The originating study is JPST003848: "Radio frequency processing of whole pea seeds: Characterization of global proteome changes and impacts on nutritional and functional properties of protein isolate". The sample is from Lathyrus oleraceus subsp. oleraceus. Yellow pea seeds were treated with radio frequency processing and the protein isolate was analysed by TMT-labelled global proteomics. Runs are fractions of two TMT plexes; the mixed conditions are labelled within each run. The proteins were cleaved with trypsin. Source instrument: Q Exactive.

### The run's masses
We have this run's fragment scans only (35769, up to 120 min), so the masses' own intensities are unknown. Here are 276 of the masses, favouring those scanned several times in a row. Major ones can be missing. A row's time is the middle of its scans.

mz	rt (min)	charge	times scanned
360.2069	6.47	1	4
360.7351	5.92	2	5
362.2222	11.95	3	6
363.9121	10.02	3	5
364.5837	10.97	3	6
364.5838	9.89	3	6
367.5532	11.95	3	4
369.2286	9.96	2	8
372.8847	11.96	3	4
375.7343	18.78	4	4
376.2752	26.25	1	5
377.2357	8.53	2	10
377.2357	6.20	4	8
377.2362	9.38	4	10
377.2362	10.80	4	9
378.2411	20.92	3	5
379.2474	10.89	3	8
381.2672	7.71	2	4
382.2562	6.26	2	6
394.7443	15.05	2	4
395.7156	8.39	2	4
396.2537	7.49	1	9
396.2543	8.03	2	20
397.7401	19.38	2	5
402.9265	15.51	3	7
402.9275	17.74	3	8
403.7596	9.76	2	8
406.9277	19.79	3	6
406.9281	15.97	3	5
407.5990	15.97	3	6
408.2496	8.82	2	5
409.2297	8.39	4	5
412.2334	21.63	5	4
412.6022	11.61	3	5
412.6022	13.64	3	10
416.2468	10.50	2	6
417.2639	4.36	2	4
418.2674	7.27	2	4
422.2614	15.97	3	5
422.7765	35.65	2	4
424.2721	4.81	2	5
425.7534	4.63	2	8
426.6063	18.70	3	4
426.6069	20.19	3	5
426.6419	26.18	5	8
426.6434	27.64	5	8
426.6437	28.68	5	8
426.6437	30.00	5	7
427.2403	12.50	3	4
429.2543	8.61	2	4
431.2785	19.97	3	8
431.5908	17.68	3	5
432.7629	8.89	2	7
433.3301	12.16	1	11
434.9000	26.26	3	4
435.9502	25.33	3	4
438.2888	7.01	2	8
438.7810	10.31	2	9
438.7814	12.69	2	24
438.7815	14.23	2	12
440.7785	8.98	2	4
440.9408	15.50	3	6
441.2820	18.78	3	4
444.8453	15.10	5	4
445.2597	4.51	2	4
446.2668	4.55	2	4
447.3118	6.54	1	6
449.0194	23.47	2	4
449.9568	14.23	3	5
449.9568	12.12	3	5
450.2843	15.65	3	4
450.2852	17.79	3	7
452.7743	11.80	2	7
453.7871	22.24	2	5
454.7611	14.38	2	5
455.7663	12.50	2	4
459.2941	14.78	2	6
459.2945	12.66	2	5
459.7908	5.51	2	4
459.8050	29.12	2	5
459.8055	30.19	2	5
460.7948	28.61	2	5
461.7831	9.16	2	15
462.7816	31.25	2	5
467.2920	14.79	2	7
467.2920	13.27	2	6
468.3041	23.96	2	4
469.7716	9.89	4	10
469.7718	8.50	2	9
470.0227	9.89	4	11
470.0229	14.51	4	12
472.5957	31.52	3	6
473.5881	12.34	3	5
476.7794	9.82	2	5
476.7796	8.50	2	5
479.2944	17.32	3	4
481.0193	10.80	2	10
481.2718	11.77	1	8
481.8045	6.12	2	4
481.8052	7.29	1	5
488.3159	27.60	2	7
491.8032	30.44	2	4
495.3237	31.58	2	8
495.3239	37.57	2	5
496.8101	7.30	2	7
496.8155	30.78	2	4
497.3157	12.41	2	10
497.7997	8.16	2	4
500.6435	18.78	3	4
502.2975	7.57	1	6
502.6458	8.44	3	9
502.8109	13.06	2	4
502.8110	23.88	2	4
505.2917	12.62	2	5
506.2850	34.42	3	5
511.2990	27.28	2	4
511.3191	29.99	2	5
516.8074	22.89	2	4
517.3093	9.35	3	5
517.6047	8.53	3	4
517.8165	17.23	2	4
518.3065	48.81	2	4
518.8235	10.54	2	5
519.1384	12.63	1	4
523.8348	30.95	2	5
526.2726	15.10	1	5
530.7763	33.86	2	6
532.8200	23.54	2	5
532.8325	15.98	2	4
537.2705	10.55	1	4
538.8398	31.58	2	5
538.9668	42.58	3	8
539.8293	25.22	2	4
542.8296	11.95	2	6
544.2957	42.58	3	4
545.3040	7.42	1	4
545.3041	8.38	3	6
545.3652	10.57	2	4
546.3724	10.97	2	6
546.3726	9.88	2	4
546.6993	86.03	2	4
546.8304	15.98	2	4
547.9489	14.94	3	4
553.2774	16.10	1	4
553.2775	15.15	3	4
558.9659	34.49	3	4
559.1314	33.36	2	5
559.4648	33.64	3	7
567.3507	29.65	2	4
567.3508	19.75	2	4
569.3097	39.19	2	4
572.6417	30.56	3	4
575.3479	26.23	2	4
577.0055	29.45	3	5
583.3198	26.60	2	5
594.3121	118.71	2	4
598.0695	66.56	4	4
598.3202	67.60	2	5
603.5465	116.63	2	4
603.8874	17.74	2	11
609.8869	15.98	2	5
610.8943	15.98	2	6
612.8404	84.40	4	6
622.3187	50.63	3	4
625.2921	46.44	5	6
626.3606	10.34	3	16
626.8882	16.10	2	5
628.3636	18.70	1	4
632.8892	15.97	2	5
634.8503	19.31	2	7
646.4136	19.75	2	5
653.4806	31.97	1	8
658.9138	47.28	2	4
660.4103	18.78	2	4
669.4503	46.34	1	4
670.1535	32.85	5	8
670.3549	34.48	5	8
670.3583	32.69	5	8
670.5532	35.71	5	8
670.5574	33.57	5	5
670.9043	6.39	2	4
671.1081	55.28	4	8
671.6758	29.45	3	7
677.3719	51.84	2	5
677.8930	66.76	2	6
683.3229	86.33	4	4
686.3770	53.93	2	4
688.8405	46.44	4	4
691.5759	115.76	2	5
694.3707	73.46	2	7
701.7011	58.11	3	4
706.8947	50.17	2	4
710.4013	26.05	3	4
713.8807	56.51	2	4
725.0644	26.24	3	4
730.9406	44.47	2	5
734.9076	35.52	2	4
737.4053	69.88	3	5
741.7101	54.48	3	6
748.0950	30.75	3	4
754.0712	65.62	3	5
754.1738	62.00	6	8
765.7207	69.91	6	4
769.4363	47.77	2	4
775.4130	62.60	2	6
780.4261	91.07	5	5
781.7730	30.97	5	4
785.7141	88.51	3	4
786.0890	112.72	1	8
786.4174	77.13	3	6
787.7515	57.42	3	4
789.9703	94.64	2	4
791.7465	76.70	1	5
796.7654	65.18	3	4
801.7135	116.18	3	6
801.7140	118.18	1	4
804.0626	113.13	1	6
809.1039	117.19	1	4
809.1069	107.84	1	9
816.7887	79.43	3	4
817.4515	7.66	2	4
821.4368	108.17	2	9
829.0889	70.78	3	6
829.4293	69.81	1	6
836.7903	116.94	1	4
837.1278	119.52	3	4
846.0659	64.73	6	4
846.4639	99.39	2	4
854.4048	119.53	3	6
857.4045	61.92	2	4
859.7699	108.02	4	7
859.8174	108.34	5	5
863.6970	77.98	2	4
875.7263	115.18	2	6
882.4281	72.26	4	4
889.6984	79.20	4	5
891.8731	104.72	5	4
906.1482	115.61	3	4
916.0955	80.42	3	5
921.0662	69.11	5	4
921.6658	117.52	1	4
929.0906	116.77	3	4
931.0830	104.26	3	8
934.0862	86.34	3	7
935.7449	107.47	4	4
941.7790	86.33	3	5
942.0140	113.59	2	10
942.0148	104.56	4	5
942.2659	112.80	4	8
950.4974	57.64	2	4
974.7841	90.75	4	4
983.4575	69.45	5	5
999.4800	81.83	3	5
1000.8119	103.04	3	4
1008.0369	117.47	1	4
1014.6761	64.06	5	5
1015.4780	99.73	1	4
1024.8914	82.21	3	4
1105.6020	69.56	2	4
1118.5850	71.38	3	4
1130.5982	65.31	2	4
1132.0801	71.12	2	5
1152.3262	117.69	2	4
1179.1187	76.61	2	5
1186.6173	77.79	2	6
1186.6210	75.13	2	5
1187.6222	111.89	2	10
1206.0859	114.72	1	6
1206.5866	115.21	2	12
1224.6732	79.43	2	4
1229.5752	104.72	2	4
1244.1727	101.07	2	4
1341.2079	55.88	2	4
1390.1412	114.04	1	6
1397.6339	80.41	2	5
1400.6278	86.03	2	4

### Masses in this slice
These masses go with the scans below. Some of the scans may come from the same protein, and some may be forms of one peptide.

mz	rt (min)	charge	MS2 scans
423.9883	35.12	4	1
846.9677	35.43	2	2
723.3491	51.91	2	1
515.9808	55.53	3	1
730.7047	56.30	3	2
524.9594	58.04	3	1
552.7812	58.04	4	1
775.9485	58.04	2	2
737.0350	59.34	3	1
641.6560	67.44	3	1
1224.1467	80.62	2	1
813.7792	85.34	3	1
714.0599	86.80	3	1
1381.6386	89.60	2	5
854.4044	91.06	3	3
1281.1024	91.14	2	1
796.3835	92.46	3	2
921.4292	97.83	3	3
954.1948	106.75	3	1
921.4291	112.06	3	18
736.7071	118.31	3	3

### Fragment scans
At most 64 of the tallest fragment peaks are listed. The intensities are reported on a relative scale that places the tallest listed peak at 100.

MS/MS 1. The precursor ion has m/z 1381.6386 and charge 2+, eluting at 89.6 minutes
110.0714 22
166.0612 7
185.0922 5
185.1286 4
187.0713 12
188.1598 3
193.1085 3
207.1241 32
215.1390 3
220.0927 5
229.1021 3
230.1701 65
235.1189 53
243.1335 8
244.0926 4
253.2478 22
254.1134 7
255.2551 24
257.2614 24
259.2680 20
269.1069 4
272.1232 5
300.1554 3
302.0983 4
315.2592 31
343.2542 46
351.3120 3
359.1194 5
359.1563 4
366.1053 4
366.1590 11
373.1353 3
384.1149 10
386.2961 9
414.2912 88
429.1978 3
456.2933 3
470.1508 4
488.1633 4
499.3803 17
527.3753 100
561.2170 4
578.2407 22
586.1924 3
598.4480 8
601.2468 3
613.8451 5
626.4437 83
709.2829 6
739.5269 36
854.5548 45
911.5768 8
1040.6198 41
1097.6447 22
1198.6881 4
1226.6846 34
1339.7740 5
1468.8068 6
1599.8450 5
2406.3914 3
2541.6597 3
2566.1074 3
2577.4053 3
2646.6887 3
Annotation: y(2) +SN = 220.0927, y(6) = 578.2407, y(7) +M = 709.2829, b(1) +[+229.1629]-I = 343.2542, b(2) +A = 414.2912, b(3) +L = 527.3753, b(4) +V = 626.4437, b(5) +I = 739.5269, b(6) +D = 854.5548, b(7) +G = 911.5768, b(8) +E = 1040.6198, b(9) +G = 1097.6447, b(10) +E = 1226.6846, b(11) +L = 1339.7740, b(12) +E = 1468.8068, b(13) +M = 1599.8450, y(6)-NH3 = 561.2170, a(1) = 315.2592, a(2) = 386.2961, a(3) = 499.3803, a(4) = 598.4480, a(10) = 1198.6881, int. PS = 185.0922, int. AL = 185.1286, int. GE = 187.0713, int. PH-CO = 207.1241, int. EL-CO = 215.1390, int. MP = 229.1021, int. PH = 235.1189, int. EL = 243.1335, int. GEG = 244.0926, int. PSS-H2O = 254.1134, int. HM = 269.1069, int. PSS = 272.1232, int. GEL = 300.1554, int. DGE = 302.0983, int. DGEG = 359.1194, int. PSSS = 359.1563, int. PHM = 366.1590, int. GEGE = 373.1353, int. C[+45.9877]PH = 384.1149, int. EGEL = 429.1978, immonium H = 110.0714, intact tag = 230.1701
Interpretation: [+229.1629]-IALVIDGEGELEMAC[+45.9877]PHMPSSSSN (fairly confident, 90%)
Protein: p54 protein (p54, O49927)

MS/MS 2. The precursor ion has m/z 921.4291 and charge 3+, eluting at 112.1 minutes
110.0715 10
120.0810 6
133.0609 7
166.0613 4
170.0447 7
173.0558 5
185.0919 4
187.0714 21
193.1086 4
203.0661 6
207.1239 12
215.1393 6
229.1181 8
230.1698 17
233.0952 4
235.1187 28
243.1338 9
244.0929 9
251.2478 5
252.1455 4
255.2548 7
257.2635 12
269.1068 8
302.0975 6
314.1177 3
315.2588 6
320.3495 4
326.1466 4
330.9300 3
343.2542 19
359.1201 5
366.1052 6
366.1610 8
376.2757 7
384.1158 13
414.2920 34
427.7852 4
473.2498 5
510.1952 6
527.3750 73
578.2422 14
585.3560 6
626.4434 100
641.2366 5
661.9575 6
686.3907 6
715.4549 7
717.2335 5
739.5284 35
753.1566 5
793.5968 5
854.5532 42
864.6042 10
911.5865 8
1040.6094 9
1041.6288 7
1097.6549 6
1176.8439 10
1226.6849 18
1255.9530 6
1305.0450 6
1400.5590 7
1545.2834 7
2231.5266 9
Same neutral mass as scan 1, at another charge, but 22 min later. The peaks in common include that scan's b(1), b(2), b(3), b(4), b(5), b(6), b(10) and y(6).
Annotation: y(1) +N = 133.0609, y(6) = 578.2422, b(1) +[+229.1629]-I = 343.2542, b(2) +A = 414.2920, b(3) +L = 527.3750, b(4) +V = 626.4434, b(5) +I = 739.5284, b(6) +D = 854.5532, b(10) = 1226.6849, y(2)-NH3 = 203.0661, a(1) = 315.2588, int. DG = 173.0558, int. PS = 185.0919, int. GE = 187.0714, int. PH-CO = 207.1239, int. EL-CO = 215.1393, int. ID = 229.1181, int. PH = 235.1187, int. EL = 243.1338, int. GEG = 244.0929, int. HM = 269.1068, int. DGE = 302.0975, int. DGEG = 359.1201, int. PHM = 366.1610, int. C[+45.9877]PH = 384.1158, immonium H = 110.0715, intact tag = 230.1698
Interpretation: [+229.1629]-IALVIDGEGELEMAC[+45.9877]PHMPSSSSN (fairly confident, 90%)
Protein: p54 protein (p54, O49927)

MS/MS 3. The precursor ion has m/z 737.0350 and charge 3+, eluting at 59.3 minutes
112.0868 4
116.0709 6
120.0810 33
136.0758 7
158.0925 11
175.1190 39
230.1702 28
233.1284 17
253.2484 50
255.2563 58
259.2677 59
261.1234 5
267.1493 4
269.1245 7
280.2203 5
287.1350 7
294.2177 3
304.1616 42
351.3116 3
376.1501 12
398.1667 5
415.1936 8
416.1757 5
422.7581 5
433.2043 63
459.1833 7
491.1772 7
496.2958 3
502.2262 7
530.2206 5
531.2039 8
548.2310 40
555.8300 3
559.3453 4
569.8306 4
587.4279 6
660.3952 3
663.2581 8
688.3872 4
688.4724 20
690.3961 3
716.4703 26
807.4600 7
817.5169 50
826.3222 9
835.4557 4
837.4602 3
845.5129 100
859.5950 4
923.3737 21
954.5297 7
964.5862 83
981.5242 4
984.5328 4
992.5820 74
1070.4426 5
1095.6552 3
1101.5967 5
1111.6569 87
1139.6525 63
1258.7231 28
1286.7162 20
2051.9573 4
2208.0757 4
Annotation: y(1) +R = 175.1190, y(2) +E = 304.1616, y(3) +E = 433.2043, y(4) +N[Deamidated] = 548.2310, y(5) +D = 663.2581, y(6) +Y = 826.3222, y(7) +P = 923.3737, y(8) +F = 1070.4426, b(1) +[TMT6plex]-K[TMT6plex] = 587.4279, b(1)²⁺ = 294.2177, b(2) +E = 716.4703, b(3) +E = 845.5129, b(4) +F = 992.5820, b(5) +F = 1139.6525, b(6) +F = 1286.7162, y(1)-NH3 = 158.0925, y(2)-NH3 = 287.1350, y(3)-H2O = 415.1936, y(3)-NH3 = 416.1757, y(4)-H2O = 530.2206, y(4)-NH3 = 531.2039, a(2) = 688.4724, a(3) = 817.5169, a(4) = 964.5862, a(5) = 1111.6569, a(6) = 1258.7231, int. PY-CO = 233.1284, int. PY = 261.1234, int. PYD = 376.1501, int. PYDN[Deamidated] = 491.1772, immonium R-NH3 = 112.0868, immonium F = 120.0810, immonium Y = 136.0758, intact tag = 230.1702
Interpretation: [TMT6plex]-K[TMT6plex]EEFFFPYDN[Deamidated]EER (confident, 99%)
Protein: p54 protein (p54, O49927)

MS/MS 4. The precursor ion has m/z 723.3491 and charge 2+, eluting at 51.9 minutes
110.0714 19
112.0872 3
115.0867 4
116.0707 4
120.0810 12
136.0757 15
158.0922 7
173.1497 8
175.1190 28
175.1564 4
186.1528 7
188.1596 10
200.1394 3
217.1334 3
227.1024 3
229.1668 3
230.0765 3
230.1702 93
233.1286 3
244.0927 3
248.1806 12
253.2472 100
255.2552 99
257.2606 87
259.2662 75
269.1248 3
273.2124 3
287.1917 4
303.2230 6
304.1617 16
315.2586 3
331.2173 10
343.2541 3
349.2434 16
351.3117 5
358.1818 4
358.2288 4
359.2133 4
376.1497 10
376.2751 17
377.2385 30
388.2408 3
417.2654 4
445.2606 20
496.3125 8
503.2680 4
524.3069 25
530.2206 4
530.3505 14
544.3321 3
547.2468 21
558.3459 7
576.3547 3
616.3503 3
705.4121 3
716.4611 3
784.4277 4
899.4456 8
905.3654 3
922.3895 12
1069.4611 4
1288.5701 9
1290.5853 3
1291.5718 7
Annotation: y(1) +R = 175.1190, y(2) +E = 304.1617, y(4) +NE = 547.2468, y(7) +PYD = 922.3895, y(8) +F = 1069.4611, b(1) +[TMT6plex]-F = 377.2385, b(2) +F = 524.3069, b(4) +PY = 784.4277, b(5) +D = 899.4456, y(1)-NH3 = 158.0922, y(4)-NH3 = 530.2206, y(7)-NH3 = 905.3654, a(1) = 349.2434, a(2) = 496.3125, int. PYD = 376.1497, immonium R-NH3 = 112.0872, immonium F = 120.0810, immonium Y = 136.0757, intact tag = 230.1702
Interpretation: [TMT6plex]-FFPYDNEER (confident, 99%)
Protein: p54 protein (p54, O49927)

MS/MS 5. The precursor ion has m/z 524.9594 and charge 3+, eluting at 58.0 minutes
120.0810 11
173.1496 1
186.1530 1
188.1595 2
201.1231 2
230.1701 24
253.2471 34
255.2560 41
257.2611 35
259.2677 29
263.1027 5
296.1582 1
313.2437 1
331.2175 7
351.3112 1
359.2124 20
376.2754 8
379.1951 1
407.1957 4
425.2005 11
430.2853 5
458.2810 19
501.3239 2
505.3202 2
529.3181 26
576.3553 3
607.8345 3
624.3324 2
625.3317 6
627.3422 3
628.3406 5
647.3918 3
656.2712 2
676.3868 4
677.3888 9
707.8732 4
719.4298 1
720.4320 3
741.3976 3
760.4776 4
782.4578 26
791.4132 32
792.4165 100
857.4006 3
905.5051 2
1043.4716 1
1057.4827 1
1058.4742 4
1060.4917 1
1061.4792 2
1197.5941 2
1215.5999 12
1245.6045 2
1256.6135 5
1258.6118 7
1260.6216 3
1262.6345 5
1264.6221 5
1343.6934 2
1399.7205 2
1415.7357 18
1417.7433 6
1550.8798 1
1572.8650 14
Annotation: y(1) +K[TMT6plex] = 376.2754, y(2) +E = 505.3202, y(3) +A = 576.3553, y(4) +A = 647.3918, y(5) +I = 760.4776, y(9)²⁺ = 607.8345, b(1) +[TMT6plex]-E = 359.2124, b(2) +V = 458.2810, b(3) +A = 529.3181, b(4) +F = 676.3868, b(9) = 1197.5941, a(1) = 331.2175, a(2) = 430.2853, a(3) = 501.3239, precursor = 1572.8650, immonium F = 120.0810, intact tag = 230.1701
Interpretation: [TMT6plex]-EVAFDIAAEK[TMT6plex] plus a sodium ion in place of a proton (+21.982 Da), site not determined (fairly confident, 90%)
Protein: p54 protein (p54, O49927)

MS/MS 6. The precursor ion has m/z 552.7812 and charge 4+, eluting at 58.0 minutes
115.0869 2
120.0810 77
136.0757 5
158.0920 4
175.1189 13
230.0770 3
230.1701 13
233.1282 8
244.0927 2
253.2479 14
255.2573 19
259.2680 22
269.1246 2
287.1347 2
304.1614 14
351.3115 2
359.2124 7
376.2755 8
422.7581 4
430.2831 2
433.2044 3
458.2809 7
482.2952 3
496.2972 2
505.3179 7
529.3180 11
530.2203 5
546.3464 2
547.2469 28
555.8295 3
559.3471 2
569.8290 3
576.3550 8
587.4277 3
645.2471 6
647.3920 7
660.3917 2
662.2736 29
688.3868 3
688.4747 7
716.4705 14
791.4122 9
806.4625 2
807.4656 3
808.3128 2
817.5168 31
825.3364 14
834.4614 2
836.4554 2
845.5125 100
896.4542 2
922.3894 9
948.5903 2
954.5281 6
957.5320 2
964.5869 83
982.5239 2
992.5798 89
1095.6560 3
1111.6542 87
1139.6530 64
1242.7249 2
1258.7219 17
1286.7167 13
Against scan 3, the neutral mass is about 0.99 Da lighter. Recurring here: that scan's b(2), b(3), b(4), b(5), b(6), y(1), y(2) and y(3). Moved by the same mass: that scan's y(4) to 547.2469, y(5) to 662.2736, y(6) to 825.3364, y(7) to 922.3894.
Annotation: y(1) +R = 175.1189, y(2) +E = 304.1614, y(3) +E = 433.2044, y(4) +N = 547.2469, y(5) +D = 662.2736, y(6) +Y = 825.3364, y(7) +P = 922.3894, b(1) +[TMT6plex]-K[TMT6plex] = 587.4277, b(2) +E = 716.4705, b(3) +E = 845.5125, b(4) +F = 992.5798, b(5) +F = 1139.6530, b(6) +F = 1286.7167, y(1)-NH3 = 158.0920, y(2)-NH3 = 287.1347, y(4)-NH3 = 530.2203, y(5)-NH3 = 645.2471, y(6)-NH3 = 808.3128, a(2) = 688.4747, a(3) = 817.5168, a(4) = 964.5869, a(5) = 1111.6542, a(6) = 1258.7219, int. DN = 230.0770, int. NE = 244.0927, immonium F = 120.0810, immonium Y = 136.0757, intact tag = 230.1701
Interpretation: [TMT6plex]-K[TMT6plex]EEFFFPYDNEER (confident, 99%)
Protein: p54 protein (p54, O49927)

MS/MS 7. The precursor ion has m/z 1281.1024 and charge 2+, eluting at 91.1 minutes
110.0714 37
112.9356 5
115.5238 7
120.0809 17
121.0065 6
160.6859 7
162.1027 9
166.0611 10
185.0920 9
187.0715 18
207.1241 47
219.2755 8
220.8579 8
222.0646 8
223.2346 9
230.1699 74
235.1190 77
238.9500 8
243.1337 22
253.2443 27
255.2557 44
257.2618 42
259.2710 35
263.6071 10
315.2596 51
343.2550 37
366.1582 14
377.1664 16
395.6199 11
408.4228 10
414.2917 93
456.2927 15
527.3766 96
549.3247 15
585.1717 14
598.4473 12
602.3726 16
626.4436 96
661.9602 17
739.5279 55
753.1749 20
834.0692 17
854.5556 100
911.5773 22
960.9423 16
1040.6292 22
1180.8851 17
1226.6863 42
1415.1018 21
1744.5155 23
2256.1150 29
Compared with scan 1, the neutral mass is about 201.07 Da lighter. Shared peaks include that scan's b(2), b(3), b(4), b(5), b(6), b(7), b(8) and b(10). Shifted by that mass: that scan's y(6) to 377.1664 (y(4) here).
Annotation: y(4) = 377.1664, b(1) +[+229.1629]-I = 343.2550, b(2) +A = 414.2917, b(3) +L = 527.3766, b(4) +V = 626.4436, b(5) +I = 739.5279, b(6) +D = 854.5556, b(7) +G = 911.5773, b(8) +E = 1040.6292, b(10) +GE = 1226.6863, a(1) = 315.2596, a(4) = 598.4473, int. PS = 185.0920, int. GE = 187.0715, int. PH-CO = 207.1241, int. PH = 235.1190, int. EL = 243.1337, int. PHM = 366.1582, immonium H = 110.0714, intact tag = 230.1699
Interpretation: [+229.1629]-IALVIDGEGELEMAC[+45.9877]PHMPSSS (fairly confident, 90%)
Protein: p54 protein (p54, O49927)

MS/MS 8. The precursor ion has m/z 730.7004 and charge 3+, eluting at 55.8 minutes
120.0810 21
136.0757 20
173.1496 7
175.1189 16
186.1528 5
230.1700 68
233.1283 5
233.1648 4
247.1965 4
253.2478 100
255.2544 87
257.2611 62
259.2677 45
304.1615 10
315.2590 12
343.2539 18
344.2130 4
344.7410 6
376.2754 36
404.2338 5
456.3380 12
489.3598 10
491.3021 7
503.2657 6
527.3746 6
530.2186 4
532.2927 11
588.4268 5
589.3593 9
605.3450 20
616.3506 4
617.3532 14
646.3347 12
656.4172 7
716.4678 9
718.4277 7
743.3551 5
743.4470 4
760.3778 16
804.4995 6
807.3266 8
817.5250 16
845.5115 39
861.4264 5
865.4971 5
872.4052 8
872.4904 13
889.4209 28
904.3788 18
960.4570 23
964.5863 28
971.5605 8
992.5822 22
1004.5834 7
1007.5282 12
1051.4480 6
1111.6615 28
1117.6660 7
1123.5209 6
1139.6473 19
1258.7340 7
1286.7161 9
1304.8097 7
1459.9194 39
Against scan 6, this peptide measures about 18.02 Da lighter. Recurring here: that scan's b(2), b(3), b(4), b(5), b(6), y(1) and y(2). Shifted by that mass: that scan's y(6) to 807.3266, y(7) to 904.3788.
Annotation: y(1) +R = 175.1189, y(2) +E = 304.1615, y(6) = 807.3266, y(7) +P = 904.3788, y(8) +F = 1051.4480, b(2) +[TMT6plex]-K[TMT6plex]E = 716.4678, b(3) +E = 845.5115, b(4) +F = 992.5822, b(5) +F = 1139.6473, b(6) +F = 1286.7161, y(4)-NH3 = 530.2186, a(3) = 817.5250, a(4) = 964.5863, a(5) = 1111.6615, immonium F = 120.0810, immonium Y = 136.0757, intact tag = 230.1700
Interpretation: [TMT6plex]-K[TMT6plex]EEFFFPYD[Dehydrated]NEER (fairly confident, 85%)
Protein: p54 protein (p54, O49927)

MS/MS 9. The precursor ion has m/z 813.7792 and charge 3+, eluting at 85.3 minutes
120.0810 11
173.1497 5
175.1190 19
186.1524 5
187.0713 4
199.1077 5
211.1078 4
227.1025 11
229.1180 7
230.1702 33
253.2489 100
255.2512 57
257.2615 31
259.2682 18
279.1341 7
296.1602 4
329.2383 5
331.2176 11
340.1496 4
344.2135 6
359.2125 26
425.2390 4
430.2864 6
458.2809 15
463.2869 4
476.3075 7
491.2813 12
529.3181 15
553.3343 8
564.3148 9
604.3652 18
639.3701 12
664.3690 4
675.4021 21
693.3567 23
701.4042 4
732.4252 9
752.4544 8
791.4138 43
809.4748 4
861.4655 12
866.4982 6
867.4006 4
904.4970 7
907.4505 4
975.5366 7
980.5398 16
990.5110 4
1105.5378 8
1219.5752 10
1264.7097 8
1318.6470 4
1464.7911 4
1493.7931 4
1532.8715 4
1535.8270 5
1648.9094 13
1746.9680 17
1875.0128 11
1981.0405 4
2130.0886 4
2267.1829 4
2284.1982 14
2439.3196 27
Relative to scan 5, this peptide measures about 866.46 Da heavier. The peaks in common include that scan's b(1), b(2) and b(3).
Annotation: y(1) +R = 175.1190, y(4) +VFE[Methyl] = 564.3148, y(5) +E = 693.3567, y(7) +VD = 907.4505, y(8) +K[TMT6plex] = 1264.7097, y(10) +AE = 1464.7911, y(11) +A = 1535.8270, y(12) +I = 1648.9094, b(1) +[TMT6plex]-E = 359.2125, b(2) +V = 458.2809, b(3) +A = 529.3181, b(5) +FD = 791.4138, b(6) +I = 904.4970, b(7) +A = 975.5366, b(10) +AEK[TMT6plex] = 1532.8715, b(12) +VD = 1746.9680, a(1) = 331.2176, a(2) = 430.2864, precursor = 2439.3196, int. EK[TMT6plex]VD = 701.4042, immonium F = 120.0810, intact tag = 230.1702
Interpretation: [TMT6plex]-EVAFDIAAEK[TMT6plex]VDEVFE[Methyl]R (fairly confident, 85%)
Protein: p54 protein (p54, O49927)

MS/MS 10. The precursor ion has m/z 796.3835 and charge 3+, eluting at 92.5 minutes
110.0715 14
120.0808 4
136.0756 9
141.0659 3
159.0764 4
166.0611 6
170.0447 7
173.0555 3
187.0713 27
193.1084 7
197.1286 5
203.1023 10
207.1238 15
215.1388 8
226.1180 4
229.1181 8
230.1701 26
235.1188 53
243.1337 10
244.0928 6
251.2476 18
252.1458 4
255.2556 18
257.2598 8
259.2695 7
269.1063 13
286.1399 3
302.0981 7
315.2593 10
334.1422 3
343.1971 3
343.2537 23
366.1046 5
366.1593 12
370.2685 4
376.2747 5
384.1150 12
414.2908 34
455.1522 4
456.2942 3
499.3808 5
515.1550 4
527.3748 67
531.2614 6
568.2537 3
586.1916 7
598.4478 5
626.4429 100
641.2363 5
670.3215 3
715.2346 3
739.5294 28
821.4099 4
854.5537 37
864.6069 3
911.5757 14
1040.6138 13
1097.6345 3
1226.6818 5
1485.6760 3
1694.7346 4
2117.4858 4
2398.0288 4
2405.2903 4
Against scan 7, the neutral mass is about 174.06 Da lighter. The peaks in common include scan 7's b(2), b(3), b(4), b(5), b(6), b(7), b(8) and b(10). Moved by the same mass: scan 7's y(4) to 203.1023 (y(2) here).
Annotation: y(2) +PS = 203.1023, y(3) +M = 334.1422, y(5) +PH = 568.2537, b(1) +[+229.1629]-I = 343.2537, b(2) +A = 414.2908, b(3) +L = 527.3748, b(4) +V = 626.4429, b(5) +I = 739.5294, b(6) +D = 854.5537, b(7) +G = 911.5757, b(8) +E = 1040.6138, b(9) +G = 1097.6345, b(10) +E = 1226.6818, a(1) = 315.2593, a(3) = 499.3808, a(4) = 598.4478, int. GE-CO = 159.0764, int. DG = 173.0555, int. GE = 187.0713, int. PH-CO = 207.1238, int. EL-CO = 215.1388, int. ID = 229.1181, int. PH = 235.1188, int. EL = 243.1337, int. GEG = 244.0928, int. HM = 269.1063, int. IDG = 286.1399, int. DGE = 302.0981, int. PHM = 366.1593, int. C[+45.9877]PH = 384.1150, int. AC[+45.9877]PH = 455.1522, int. C[+45.9877]PHM = 515.1550, immonium H = 110.0715, intact tag = 230.1701
Interpretation: [+229.1629]-IALVIDGEGELEMAC[+45.9877]PHMPS (fairly confident, 90%)
Protein: p54 protein (p54, O49927)

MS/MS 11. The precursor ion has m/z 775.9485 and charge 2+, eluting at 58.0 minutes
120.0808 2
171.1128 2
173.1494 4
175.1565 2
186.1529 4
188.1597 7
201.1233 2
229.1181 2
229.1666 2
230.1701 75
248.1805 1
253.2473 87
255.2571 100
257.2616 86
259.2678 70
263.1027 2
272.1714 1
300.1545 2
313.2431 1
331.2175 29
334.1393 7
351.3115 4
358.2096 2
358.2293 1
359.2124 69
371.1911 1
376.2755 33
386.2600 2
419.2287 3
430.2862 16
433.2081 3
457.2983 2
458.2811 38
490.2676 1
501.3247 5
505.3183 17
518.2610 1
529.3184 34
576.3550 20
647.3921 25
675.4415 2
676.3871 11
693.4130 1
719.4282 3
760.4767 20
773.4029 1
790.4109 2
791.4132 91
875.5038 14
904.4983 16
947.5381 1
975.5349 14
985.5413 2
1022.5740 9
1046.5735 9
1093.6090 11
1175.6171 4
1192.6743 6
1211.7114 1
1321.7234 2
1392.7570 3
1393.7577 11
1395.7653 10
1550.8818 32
Against scan 5, the neutral mass is about 21.97 Da lighter. Recurring here: scan 5's b(2), b(3), b(4), y(1), y(2), y(3), y(4) and y(5). Shifted by that mass: that scan's b(9) to 1175.6171.
Annotation: y(1) +K[TMT6plex] = 376.2755, y(2) +E = 505.3183, y(3) +A = 576.3550, y(4) +A = 647.3921, y(5) +I = 760.4767, y(6) +D = 875.5038, y(7) +F = 1022.5740, y(8) +A = 1093.6090, y(9) +V = 1192.6743, b(1) +[TMT6plex]-E = 359.2124, b(2) +V = 458.2811, b(3) +A = 529.3184, b(4) +F = 676.3871, b(5) +D = 791.4132, b(6) +I = 904.4983, b(7) +A = 975.5349, b(8) +A = 1046.5735, b(9) +E = 1175.6171, b(5)-H2O = 773.4029, a(1) = 331.2175, a(2) = 430.2862, a(3) = 501.3247, a(7) = 947.5381, precursor = 1550.8818, int. VA = 171.1128, int. DI-CO = 201.1233, int. DI = 229.1181, int. FD = 263.1027, int. DIA = 300.1545, int. AFD = 334.1393, int. DIAA = 371.1911, int. VAFD = 433.2081, immonium F = 120.0808, intact tag = 230.1701
Interpretation: [TMT6plex]-EVAFDIAAEK[TMT6plex] (confident, 99%)
Protein: p54 protein (p54, O49927)

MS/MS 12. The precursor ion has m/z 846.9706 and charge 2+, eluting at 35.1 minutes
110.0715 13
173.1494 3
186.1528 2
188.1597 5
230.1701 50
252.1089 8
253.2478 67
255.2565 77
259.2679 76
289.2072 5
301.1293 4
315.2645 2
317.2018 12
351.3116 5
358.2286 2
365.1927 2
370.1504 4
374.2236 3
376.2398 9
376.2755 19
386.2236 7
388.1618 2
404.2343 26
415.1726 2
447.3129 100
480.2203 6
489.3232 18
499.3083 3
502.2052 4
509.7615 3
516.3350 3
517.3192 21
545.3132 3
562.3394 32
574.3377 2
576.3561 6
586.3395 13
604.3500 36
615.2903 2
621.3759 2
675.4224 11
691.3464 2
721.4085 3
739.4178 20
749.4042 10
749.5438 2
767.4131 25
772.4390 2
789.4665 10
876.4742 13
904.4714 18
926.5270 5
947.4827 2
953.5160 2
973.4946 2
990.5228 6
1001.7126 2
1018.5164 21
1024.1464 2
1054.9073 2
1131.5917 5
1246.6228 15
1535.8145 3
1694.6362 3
Annotation: y(1) +K[TMT6plex] = 376.2755, y(2) +A = 447.3129, y(3) +N[Deamidated] = 562.3394, y(4) +I = 675.4224, y(5) +N = 789.4665, y(6) +H = 926.5270, b(1) +[TMT6plex]-S = 317.2018, b(2) +S = 404.2343, b(3) +I = 517.3192, b(4) +S = 604.3500, b(5) +Y = 767.4131, b(6) +H = 904.4714, b(7) +N = 1018.5164, b(7)²⁺ = 509.7615, b(8) +I = 1131.5917, b(9) +N[Deamidated] = 1246.6228, y(3)-NH3 = 545.3132, y(5)-NH3 = 772.4390, b(2)-H2O = 386.2236, b(3)-H2O = 499.3083, b(4)-H2O = 586.3395, b(5)-H2O = 749.4042, a(1) = 289.2072, a(2) = 376.2398, a(3) = 489.3232, a(4) = 576.3561, a(5) = 739.4178, a(6) = 876.4742, a(7) = 990.5228, int. HN = 252.1089, int. YH = 301.1293, int. HNI = 365.1927, int. SYH-H2O = 370.1504, int. SYH = 388.1618, int. YHN = 415.1726, int. HNIN[Deamidated] = 480.2203, int. SYHN = 502.2052, immonium H = 110.0715, intact tag = 230.1701
Interpretation: [TMT6plex]-SSISYHNIN[Deamidated]AK[TMT6plex] (confident, 99%)
Protein: p54 protein (p54, O49927)

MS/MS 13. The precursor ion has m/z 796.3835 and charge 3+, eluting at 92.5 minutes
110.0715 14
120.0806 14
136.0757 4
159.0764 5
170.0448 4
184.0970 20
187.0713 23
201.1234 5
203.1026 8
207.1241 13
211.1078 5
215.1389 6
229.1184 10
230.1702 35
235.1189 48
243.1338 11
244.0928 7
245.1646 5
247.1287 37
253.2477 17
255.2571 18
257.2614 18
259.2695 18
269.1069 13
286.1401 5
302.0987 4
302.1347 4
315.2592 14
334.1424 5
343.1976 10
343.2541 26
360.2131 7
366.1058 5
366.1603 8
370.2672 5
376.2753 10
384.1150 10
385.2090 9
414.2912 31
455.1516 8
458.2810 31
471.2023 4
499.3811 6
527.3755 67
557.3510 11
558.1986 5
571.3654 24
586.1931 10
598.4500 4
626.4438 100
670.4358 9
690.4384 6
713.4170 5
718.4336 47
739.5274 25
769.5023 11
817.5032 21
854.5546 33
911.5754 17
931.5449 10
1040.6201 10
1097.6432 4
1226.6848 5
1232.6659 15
Same precursor as scan 10 and at about the same time. Shared peaks include that scan's b(5), b(6), b(7), b(8), b(9), b(10), y(2) and y(3).
Annotation: y(2) +PS = 203.1026, y(3) +M = 334.1424, y(4) +H = 471.2023, b(1) +[+229.1629]-I = 343.2541, b(2) +A = 414.2912, b(3) +L = 527.3755, b(4) +V = 626.4438, b(5) +I = 739.5274, b(6) +D = 854.5546, b(7) +G = 911.5754, b(8) +E = 1040.6201, b(9) +G = 1097.6432, b(10) +E = 1226.6848, a(1) = 315.2592, a(3) = 499.3811, a(4) = 598.4500, int. GEG = 244.0928, int. IDG = 286.1401, int. DGE = 302.0987, int. PHM = 366.1603, int. C[+45.9877]PH = 384.1150, int. VIDG = 385.2090, int. AC[+45.9877]PH = 455.1516, immonium H = 110.0715, intact tag = 230.1702
Interpretation: [+229.1629]-IALVIDGEGELEMAC[+45.9877]PHMPS (fairly confident, 90%)
Protein: p54 protein (p54, O49927)

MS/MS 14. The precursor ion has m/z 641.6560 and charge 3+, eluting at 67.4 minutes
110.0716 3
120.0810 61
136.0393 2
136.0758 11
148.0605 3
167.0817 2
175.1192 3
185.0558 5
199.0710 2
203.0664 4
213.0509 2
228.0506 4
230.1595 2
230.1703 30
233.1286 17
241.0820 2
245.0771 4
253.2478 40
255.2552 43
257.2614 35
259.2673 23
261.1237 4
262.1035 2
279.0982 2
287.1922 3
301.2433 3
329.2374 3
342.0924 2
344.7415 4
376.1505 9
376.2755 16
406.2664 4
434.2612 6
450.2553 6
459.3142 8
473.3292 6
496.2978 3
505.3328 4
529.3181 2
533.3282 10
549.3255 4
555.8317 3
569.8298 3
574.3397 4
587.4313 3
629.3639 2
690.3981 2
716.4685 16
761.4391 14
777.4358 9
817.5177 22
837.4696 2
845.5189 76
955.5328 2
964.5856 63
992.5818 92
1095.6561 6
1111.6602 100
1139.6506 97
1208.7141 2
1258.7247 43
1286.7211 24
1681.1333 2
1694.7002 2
Against scan 6, the neutral mass is about 285.15 Da lighter. Recurring here: scan 6's b(1), b(2), b(3), b(4), b(5) and b(6). Moved by the same mass: scan 6's y(3) to 148.0605 (y(1) here), y(4) to 262.1035 (y(2) here).
Annotation: y(1) +E = 148.0605, y(2) +N = 262.1035, b(1) +[TMT6plex]-K[TMT6plex] = 587.4313, b(2) +E = 716.4685, b(3) +E = 845.5189, b(4) +F = 992.5818, b(5) +F = 1139.6506, b(6) +F = 1286.7211, y(2)-NH3 = 245.0771, a(3) = 817.5177, a(4) = 964.5856, a(5) = 1111.6602, a(6) = 1258.7247, int. PY-CO = 233.1286, int. PY = 261.1237, int. YD = 279.0982, int. PYD = 376.1505, immonium F = 120.0810, immonium Y = 136.0758, intact tag = 230.1703
Interpretation: [TMT6plex]-K[TMT6plex]EEFFFPYDNE (confident, 99%)
Protein: p54 protein (p54, O49927)

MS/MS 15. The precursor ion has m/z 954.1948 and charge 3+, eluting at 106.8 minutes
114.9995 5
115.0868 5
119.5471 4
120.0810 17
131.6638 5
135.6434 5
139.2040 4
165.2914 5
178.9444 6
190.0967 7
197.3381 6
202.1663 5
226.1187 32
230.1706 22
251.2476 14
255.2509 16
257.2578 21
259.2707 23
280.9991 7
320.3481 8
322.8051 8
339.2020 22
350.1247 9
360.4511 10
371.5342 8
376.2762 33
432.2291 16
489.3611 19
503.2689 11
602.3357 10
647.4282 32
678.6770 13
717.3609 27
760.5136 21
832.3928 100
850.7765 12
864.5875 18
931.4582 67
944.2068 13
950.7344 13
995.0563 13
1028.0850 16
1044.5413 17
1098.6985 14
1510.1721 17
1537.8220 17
Annotation: y(1) +K[TMT6plex] = 376.2762, y(2) +L = 489.3611, y(4) +SA = 647.4282, y(5) +L = 760.5136, b(2) +[TMT6plex]-SD = 432.2291, b(3) +A = 503.2689, b(4) +V = 602.3357, b(5) +D = 717.3609, b(6) +D = 832.3928, b(7) +V = 931.4582, b(8) +I = 1044.5413, int. PQ = 226.1187, int. PQL = 339.2020, immonium F = 120.0810, intact tag = 230.1706
Interpretation: [TMT6plex]-SDAVDDVIVEDFLDPQLLSALK[TMT6plex] (confident, 99%)
Protein: FYVE-type domain-containing protein (KIW84_072750, A0A9D4ZVK9)

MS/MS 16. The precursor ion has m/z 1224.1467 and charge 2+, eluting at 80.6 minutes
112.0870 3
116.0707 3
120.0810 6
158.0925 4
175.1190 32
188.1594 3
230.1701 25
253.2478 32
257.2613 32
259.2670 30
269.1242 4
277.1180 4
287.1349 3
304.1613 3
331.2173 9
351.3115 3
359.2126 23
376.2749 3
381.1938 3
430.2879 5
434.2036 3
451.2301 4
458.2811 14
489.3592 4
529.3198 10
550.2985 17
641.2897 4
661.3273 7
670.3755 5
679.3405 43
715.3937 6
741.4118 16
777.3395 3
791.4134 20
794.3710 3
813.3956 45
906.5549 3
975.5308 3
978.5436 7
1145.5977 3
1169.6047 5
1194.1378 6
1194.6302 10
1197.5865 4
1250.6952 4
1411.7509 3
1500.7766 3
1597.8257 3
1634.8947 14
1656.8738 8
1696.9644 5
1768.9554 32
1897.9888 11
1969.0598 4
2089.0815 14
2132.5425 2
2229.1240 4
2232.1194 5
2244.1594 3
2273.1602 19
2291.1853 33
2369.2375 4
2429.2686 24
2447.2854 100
Against scan 5, the neutral mass is about 874.42 Da heavier. The peaks in common include scan 5's b(1), b(2), b(3) and b(9). Shifted by that mass: that scan's y(1) to 1250.6952 (y(8) here).
Annotation: y(1) +R = 175.1190, y(2) +E = 304.1613, y(3) +F = 451.2301, y(4) +V = 550.2985, y(5) +E = 679.3405, y(6) +D = 794.3710, y(8) +K[TMT6plex]V = 1250.6952, y(12) = 1656.8738, y(16) = 2089.0815, b(1) +[TMT6plex]-E = 359.2126, b(2) +V = 458.2811, b(3) +A = 529.3198, b(5) +FD = 791.4134, b(7) +IA = 975.5308, b(9) +AE[Cation:Na] = 1197.5865, b(12) +K[TMT6plex]VD = 1768.9554, b(13) +E = 1897.9888, b(16) +VFE = 2273.1602, y(1)-NH3 = 158.0925, y(2)-NH3 = 287.1349, y(3)-NH3 = 434.2036, y(5)-H2O = 661.3273, y(6)-NH3 = 777.3395, a(1) = 331.2173, a(2) = 430.2879, a(9) = 1169.6047, precursor = 2447.2854, immonium R-NH3 = 112.0870, immonium F = 120.0810, intact tag = 230.1701
Interpretation: [TMT6plex]-EVAFDIAAEK[TMT6plex]VDEVFER and a sodium ion in place of a proton (+21.982 Da), position not fixed by the fragments (fairly confident, 90%)
Protein: p54 protein (p54, O49927)

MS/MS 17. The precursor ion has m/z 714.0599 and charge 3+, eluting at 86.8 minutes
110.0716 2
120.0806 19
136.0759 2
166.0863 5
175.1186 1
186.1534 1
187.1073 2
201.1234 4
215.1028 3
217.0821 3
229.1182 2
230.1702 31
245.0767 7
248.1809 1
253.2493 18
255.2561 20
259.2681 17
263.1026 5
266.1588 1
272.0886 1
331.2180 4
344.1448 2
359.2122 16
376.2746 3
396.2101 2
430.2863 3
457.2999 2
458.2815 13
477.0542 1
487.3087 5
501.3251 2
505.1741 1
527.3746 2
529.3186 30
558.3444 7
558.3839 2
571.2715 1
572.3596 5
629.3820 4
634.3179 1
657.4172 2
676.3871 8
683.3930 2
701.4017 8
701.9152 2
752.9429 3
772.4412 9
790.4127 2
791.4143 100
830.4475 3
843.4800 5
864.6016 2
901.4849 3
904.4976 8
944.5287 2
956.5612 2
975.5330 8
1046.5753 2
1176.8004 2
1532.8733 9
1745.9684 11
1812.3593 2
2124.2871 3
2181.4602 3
Relative to scan 11, this peptide measures about 589.28 Da heavier. Recurring here: scan 11's b(1), b(2), b(3), b(4), b(5), b(6), b(7) and b(8).
Annotation: y(1) +F = 166.0863, b(1) +[TMT6plex]-E = 359.2122, b(2) +V = 458.2815, b(3) +A = 529.3186, b(4) +F = 676.3871, b(5) +D = 791.4143, b(6) +I = 904.4976, b(7) +A = 975.5330, b(8) +A = 1046.5753, b(10) +EK[TMT6plex] = 1532.8733, a(1) = 331.2180, a(2) = 430.2863, a(3) = 501.3251, int. VD-CO = 187.1073, int. DI-CO = 201.1234, int. VD = 215.1028, int. DE-CO = 217.0821, int. DI = 229.1182, int. DE = 245.0767, int. FD = 263.1026, int. VDE = 344.1448, int. EK[TMT6plex] = 487.3087, int. AEK[TMT6plex] = 558.3444, int. K[TMT6plex]VD = 572.3596, int. AAEK[TMT6plex] = 629.3820, int. AEK[TMT6plex]V = 657.4172, int. EK[TMT6plex]VD = 701.4017, immonium F = 120.0806, intact tag = 230.1702
Interpretation: [TMT6plex]-EVAFDIAAEK[TMT6plex]VDEVF (confident, 99%)
Protein: p54 protein (p54, O49927)

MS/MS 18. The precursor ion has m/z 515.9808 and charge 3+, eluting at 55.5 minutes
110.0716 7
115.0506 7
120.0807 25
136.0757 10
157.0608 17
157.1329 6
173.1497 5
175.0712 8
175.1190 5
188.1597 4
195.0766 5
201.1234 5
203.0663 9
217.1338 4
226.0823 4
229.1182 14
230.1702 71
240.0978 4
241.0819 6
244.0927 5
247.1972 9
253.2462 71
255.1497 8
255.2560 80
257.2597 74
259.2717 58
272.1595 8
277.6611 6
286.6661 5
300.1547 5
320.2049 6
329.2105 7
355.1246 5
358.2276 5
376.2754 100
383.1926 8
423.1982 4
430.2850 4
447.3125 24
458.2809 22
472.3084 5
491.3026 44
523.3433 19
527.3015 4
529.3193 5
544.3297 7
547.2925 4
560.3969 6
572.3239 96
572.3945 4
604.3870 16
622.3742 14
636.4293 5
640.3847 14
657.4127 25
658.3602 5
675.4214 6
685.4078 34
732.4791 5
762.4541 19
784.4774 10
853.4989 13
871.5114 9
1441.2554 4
Annotation: y(1) +K[TMT6plex] = 376.2754, y(2) +D = 491.3026, y(3) +L = 604.3870, y(4) +A = 675.4214, y(5) +S = 762.4541, b(1) +[TMT6plex]-K[Succinyl] = 458.2809, b(2) +N = 572.3239, b(2)²⁺ = 286.6661, b(3) +I = 685.4078, b(4) +V = 784.4774, b(5) +S = 871.5114, y(4)-H2O²⁺ = 329.2105, b(2)-H2O²⁺ = 277.6611, b(5)-H2O = 853.4989, a(1) = 430.2850, a(2) = 544.3297, a(3) = 657.4127, int. SAL = 272.1595, int. ALD = 300.1547, intact tag = 230.1702
Interpretation: [TMT6plex]-K[Succinyl]NIVSALDK[TMT6plex] (fairly confident, 90%)
Protein: p54 protein (p54, O49927)

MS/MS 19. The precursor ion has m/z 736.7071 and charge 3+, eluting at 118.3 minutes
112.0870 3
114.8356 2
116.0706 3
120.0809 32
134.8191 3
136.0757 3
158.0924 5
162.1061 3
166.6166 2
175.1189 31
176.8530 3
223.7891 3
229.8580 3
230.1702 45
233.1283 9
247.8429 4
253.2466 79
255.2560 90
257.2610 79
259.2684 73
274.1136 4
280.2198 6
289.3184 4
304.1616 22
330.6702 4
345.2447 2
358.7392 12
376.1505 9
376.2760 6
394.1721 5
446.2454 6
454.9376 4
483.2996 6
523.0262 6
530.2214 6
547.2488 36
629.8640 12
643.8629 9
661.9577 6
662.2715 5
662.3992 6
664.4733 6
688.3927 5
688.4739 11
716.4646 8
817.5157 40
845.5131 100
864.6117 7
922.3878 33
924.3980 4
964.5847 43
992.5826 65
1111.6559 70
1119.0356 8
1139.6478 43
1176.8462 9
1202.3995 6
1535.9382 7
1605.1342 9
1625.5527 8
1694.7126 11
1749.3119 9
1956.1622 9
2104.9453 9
The same neutral mass as scan 6, in a different charge state, but 60 min later. Shared peaks include scan 6's b(3), b(4), b(5), y(1), y(2), y(4), y(5) and y(7).
Annotation: y(1) +R = 175.1189, y(2) +E = 304.1616, y(4) +NE = 547.2488, y(5) +D = 662.2715, y(7) +PY = 922.3878, b(2) +[TMT6plex]-K[TMT6plex]E = 716.4646, b(2)²⁺ = 358.7392, b(3) +E = 845.5131, b(4) +F = 992.5826, b(5) +F = 1139.6478, b(6)²⁺ +F = 643.8629, y(1)-NH3 = 158.0924, y(4)-NH3 = 530.2214, a(2) = 688.4739, a(3) = 817.5157, a(4) = 964.5847, a(5) = 1111.6559, int. PYD = 376.1505, immonium R-NH3 = 112.0870, immonium F = 120.0809, immonium Y = 136.0757, intact tag = 230.1702
Interpretation: [TMT6plex]-K[TMT6plex]EEFFFPYDNEER (confident, 99%)
Protein: p54 protein (p54, O49927)

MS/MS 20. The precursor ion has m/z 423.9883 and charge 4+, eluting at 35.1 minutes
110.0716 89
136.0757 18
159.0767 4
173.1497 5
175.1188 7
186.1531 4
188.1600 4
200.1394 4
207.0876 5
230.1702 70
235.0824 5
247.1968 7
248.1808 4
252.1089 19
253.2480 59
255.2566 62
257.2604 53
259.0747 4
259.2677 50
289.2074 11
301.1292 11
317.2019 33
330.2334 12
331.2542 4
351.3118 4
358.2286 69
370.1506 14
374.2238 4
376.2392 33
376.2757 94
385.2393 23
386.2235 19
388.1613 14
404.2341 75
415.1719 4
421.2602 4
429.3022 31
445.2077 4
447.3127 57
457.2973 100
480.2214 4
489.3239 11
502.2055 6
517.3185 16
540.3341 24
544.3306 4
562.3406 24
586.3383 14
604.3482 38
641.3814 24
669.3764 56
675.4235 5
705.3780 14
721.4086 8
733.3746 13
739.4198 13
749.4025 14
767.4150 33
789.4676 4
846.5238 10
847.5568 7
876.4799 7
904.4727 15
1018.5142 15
Same neutral mass as scan 12, in a different charge state and at about the same time. Shared peaks include that scan's b(5), b(6), b(7), y(1), y(2), y(3), y(4) and y(5).
Annotation: y(1) +K[TMT6plex] = 376.2757, y(2) +A = 447.3127, y(3) +N[Deamidated] = 562.3406, y(4) +I = 675.4235, y(5) +N = 789.4676, b(1) +[TMT6plex]-S = 317.2019, b(2) +S = 404.2341, b(3) +I = 517.3185, b(4) +S = 604.3482, b(5) +Y = 767.4150, b(6) +H = 904.4727, b(7) +N = 1018.5142, y(2)-H2O = 429.3022, y(3)-H2O = 544.3306, b(2)-H2O = 386.2235, b(4)-H2O = 586.3383, b(5)-H2O = 749.4025, a(1) = 289.2074, a(2) = 376.2392, a(3) = 489.3239, a(5) = 739.4198, a(6) = 876.4799, int. HN = 252.1089, int. YH = 301.1292, int. SYH-H2O = 370.1506, int. SYH = 388.1613, int. YHN = 415.1719, int. HNIN[Deamidated] = 480.2214, int. SYHN = 502.2055, immonium H = 110.0716, immonium Y = 136.0757, intact tag = 230.1702
Interpretation: [TMT6plex]-SSISYHNIN[Deamidated]AK[TMT6plex] (confident, 99%)
Protein: p54 protein (p54, O49927)

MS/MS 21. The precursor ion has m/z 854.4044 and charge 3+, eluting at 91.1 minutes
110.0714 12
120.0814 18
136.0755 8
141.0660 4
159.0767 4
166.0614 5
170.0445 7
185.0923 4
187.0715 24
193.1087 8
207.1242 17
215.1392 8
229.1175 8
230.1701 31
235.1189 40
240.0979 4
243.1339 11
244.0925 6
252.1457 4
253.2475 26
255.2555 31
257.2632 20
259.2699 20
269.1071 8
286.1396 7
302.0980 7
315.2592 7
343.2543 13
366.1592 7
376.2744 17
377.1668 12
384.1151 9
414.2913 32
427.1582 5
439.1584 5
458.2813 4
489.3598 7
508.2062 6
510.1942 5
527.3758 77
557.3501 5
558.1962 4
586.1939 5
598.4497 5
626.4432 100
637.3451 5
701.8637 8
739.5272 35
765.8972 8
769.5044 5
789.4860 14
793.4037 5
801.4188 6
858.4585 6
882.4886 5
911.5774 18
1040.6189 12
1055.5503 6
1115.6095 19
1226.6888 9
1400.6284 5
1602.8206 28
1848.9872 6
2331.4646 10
The same neutral mass as scan 7, at another charge and at about the same time. The peaks in common include that scan's b(2), b(3), b(4), b(5), b(7), b(8), b(10) and y(4).
Annotation: y(4) = 377.1668, y(5) +M = 508.2062, b(1) +[+229.1629]-I = 343.2543, b(2) +A = 414.2913, b(3) +L = 527.3758, b(4) +V = 626.4432, b(5) +I = 739.5272, b(7) +DG = 911.5774, b(8) +E = 1040.6189, b(10) +GE = 1226.6888, a(1) = 315.2592, a(4) = 598.4497, int. GEG = 244.0925, int. IDG = 286.1396, int. DGE = 302.0980, int. PHM = 366.1592, int. C[+45.9877]PH = 384.1151, immonium H = 110.0714, intact tag = 230.1701
Interpretation: [+229.1629]-IALVIDGEGELEMAC[+45.9877]PHMPSSS (fairly confident, 90%)
Protein: p54 protein (p54, O49927)

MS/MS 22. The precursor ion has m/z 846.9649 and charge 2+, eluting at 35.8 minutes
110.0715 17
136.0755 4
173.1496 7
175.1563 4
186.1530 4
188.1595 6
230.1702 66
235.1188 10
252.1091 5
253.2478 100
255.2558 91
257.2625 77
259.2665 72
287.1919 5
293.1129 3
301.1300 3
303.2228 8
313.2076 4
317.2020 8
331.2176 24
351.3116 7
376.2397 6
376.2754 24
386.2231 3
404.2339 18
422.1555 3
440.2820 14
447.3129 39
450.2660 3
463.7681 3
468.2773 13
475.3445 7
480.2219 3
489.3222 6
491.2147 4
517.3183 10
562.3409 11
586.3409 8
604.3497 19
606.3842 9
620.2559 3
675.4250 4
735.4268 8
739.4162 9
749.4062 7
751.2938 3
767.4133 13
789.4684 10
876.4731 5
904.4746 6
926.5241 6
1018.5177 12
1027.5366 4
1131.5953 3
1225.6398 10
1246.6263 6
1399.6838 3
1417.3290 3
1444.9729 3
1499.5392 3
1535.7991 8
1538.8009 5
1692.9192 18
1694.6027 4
Same neutral mass as scan 20, at another charge. The peaks in common include that scan's b(5), b(6), b(7), y(1), y(2), y(3), y(4) and y(5).
Annotation: y(1) +K[TMT6plex] = 376.2754, y(2) +A = 447.3129, y(3) +N[Deamidated] = 562.3409, y(4) +I = 675.4250, y(5) +N = 789.4684, y(6) +H = 926.5241, y(6)²⁺ = 463.7681, b(1) +[TMT6plex]-S = 317.2020, b(2) +S = 404.2339, b(3) +I = 517.3183, b(4) +S = 604.3497, b(5) +Y = 767.4133, b(6) +H = 904.4746, b(7) +N = 1018.5177, b(8) +I = 1131.5953, b(9) +N[Deamidated] = 1246.6263, b(2)-H2O = 386.2231, b(4)-H2O = 586.3409, b(5)-H2O = 749.4062, a(2) = 376.2397, a(3) = 489.3222, a(5) = 739.4162, a(6) = 876.4731, int. HNIN[Deamidated] = 480.2219, immonium H = 110.0715, immonium Y = 136.0755, intact tag = 230.1702
Interpretation: [TMT6plex]-SSISYHNIN[Deamidated]AK[TMT6plex] (fairly confident, 90%)
Protein: p54 protein (p54, O49927)

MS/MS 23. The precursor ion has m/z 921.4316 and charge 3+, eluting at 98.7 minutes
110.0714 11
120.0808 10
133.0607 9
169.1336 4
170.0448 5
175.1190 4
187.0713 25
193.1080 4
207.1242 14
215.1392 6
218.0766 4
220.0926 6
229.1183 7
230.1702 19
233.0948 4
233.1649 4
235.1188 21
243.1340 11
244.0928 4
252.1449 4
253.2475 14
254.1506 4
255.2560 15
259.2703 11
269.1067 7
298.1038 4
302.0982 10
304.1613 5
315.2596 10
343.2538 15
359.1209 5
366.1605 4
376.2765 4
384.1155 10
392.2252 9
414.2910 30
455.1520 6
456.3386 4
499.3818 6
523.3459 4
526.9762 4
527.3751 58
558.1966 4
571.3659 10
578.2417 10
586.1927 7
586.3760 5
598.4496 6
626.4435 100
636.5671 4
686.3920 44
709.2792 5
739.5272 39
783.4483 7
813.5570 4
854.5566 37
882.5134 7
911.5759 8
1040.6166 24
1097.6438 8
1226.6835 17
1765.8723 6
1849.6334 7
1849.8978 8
The same precursor as scan 2, but 13 min earlier. Shared peaks include scan 2's b(2), b(3), b(4), b(5), b(6), b(10), y(1) and y(6).
Annotation: y(1) +N = 133.0607, y(2) +S = 220.0926, y(6) = 578.2417, y(7) +M = 709.2792, b(1) +[+229.1629]-I = 343.2538, b(2) +A = 414.2910, b(3) +L = 527.3751, b(4) +V = 626.4435, b(5) +I = 739.5272, b(6) +D = 854.5566, b(7) +G = 911.5759, b(8) +E = 1040.6166, b(9) +G = 1097.6438, b(10) +E = 1226.6835, a(1) = 315.2596, a(3) = 499.3818, a(4) = 598.4496, int. GE = 187.0713, int. PH-CO = 207.1242, int. EL-CO = 215.1392, int. ID = 229.1183, int. PH = 235.1188, int. EL = 243.1340, int. GEG = 244.0928, int. HM = 269.1067, int. DGE = 302.0982, int. DGEG = 359.1209, int. PHM = 366.1605, int. C[+45.9877]PH = 384.1155, int. AC[+45.9877]PH = 455.1520, immonium H = 110.0714, intact tag = 230.1702
Interpretation: [+229.1629]-IALVIDGEGELEMAC[+45.9877]PHMPSSSSN (fairly confident, 90%)
Protein: p54 protein (p54, O49927)

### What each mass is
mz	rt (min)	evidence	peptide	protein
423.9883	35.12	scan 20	[TMT6plex]-SSISYHNIN[Deamidated]AK[TMT6plex]	p54
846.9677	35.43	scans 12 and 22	[TMT6plex]-SSISYHNIN[Deamidated]AK[TMT6plex]	p54
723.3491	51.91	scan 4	[TMT6plex]-FFPYDNEER	p54
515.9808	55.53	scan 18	[TMT6plex]-K[Succinyl]NIVSALDK[TMT6plex]	p54
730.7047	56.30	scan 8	[TMT6plex]-K[TMT6plex]EEFFFPYD[Dehydrated]NEER	p54
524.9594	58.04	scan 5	[TMT6plex]-EVAFDIAAEK[TMT6plex] with a sodium ion in place of a proton (+21.982 Da); the site is not settled	p54
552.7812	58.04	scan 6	[TMT6plex]-K[TMT6plex]EEFFFPYDNEER	p54
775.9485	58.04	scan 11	[TMT6plex]-EVAFDIAAEK[TMT6plex]	p54
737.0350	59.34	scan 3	[TMT6plex]-K[TMT6plex]EEFFFPYDN[Deamidated]EER	p54
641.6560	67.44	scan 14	[TMT6plex]-K[TMT6plex]EEFFFPYDNE	p54
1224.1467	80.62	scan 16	[TMT6plex]-EVAFDIAAEK[TMT6plex]VDEVFER plus a sodium ion in place of a proton (+21.982 Da), site not determined	p54
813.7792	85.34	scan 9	[TMT6plex]-EVAFDIAAEK[TMT6plex]VDEVFE[Methyl]R	p54
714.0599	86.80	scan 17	[TMT6plex]-EVAFDIAAEK[TMT6plex]VDEVF	p54
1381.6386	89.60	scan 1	[+229.1629]-IALVIDGEGELEMAC[+45.9877]PHMPSSSSN	p54
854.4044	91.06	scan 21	[+229.1629]-IALVIDGEGELEMAC[+45.9877]PHMPSSS	p54
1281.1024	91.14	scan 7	[+229.1629]-IALVIDGEGELEMAC[+45.9877]PHMPSSS	p54
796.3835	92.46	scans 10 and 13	[+229.1629]-IALVIDGEGELEMAC[+45.9877]PHMPS	p54
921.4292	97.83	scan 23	[+229.1629]-IALVIDGEGELEMAC[+45.9877]PHMPSSSSN	p54
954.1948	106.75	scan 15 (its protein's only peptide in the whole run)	[TMT6plex]-SDAVDDVIVEDFLDPQLLSALK[TMT6plex]	FYVE-type domain-containing protein (A0A9D4ZVK9) (rests on one peptide)
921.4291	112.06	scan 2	[+229.1629]-IALVIDGEGELEMAC[+45.9877]PHMPSSSSN	p54
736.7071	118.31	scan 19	[TMT6plex]-K[TMT6plex]EEFFFPYDNEER	p54

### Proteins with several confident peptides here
- Scans 1, 2, 3, 4, 5, 6, 7, 8, 9, 10, 11, 12, 13, 14, 16, 17, 18, 19, 20, 21, 22 and 23: 11 peptides of p54 protein (p54, O49927). These scans cover residues 348-371, 377-387, 433-441 and 445-474 of its 483 residues.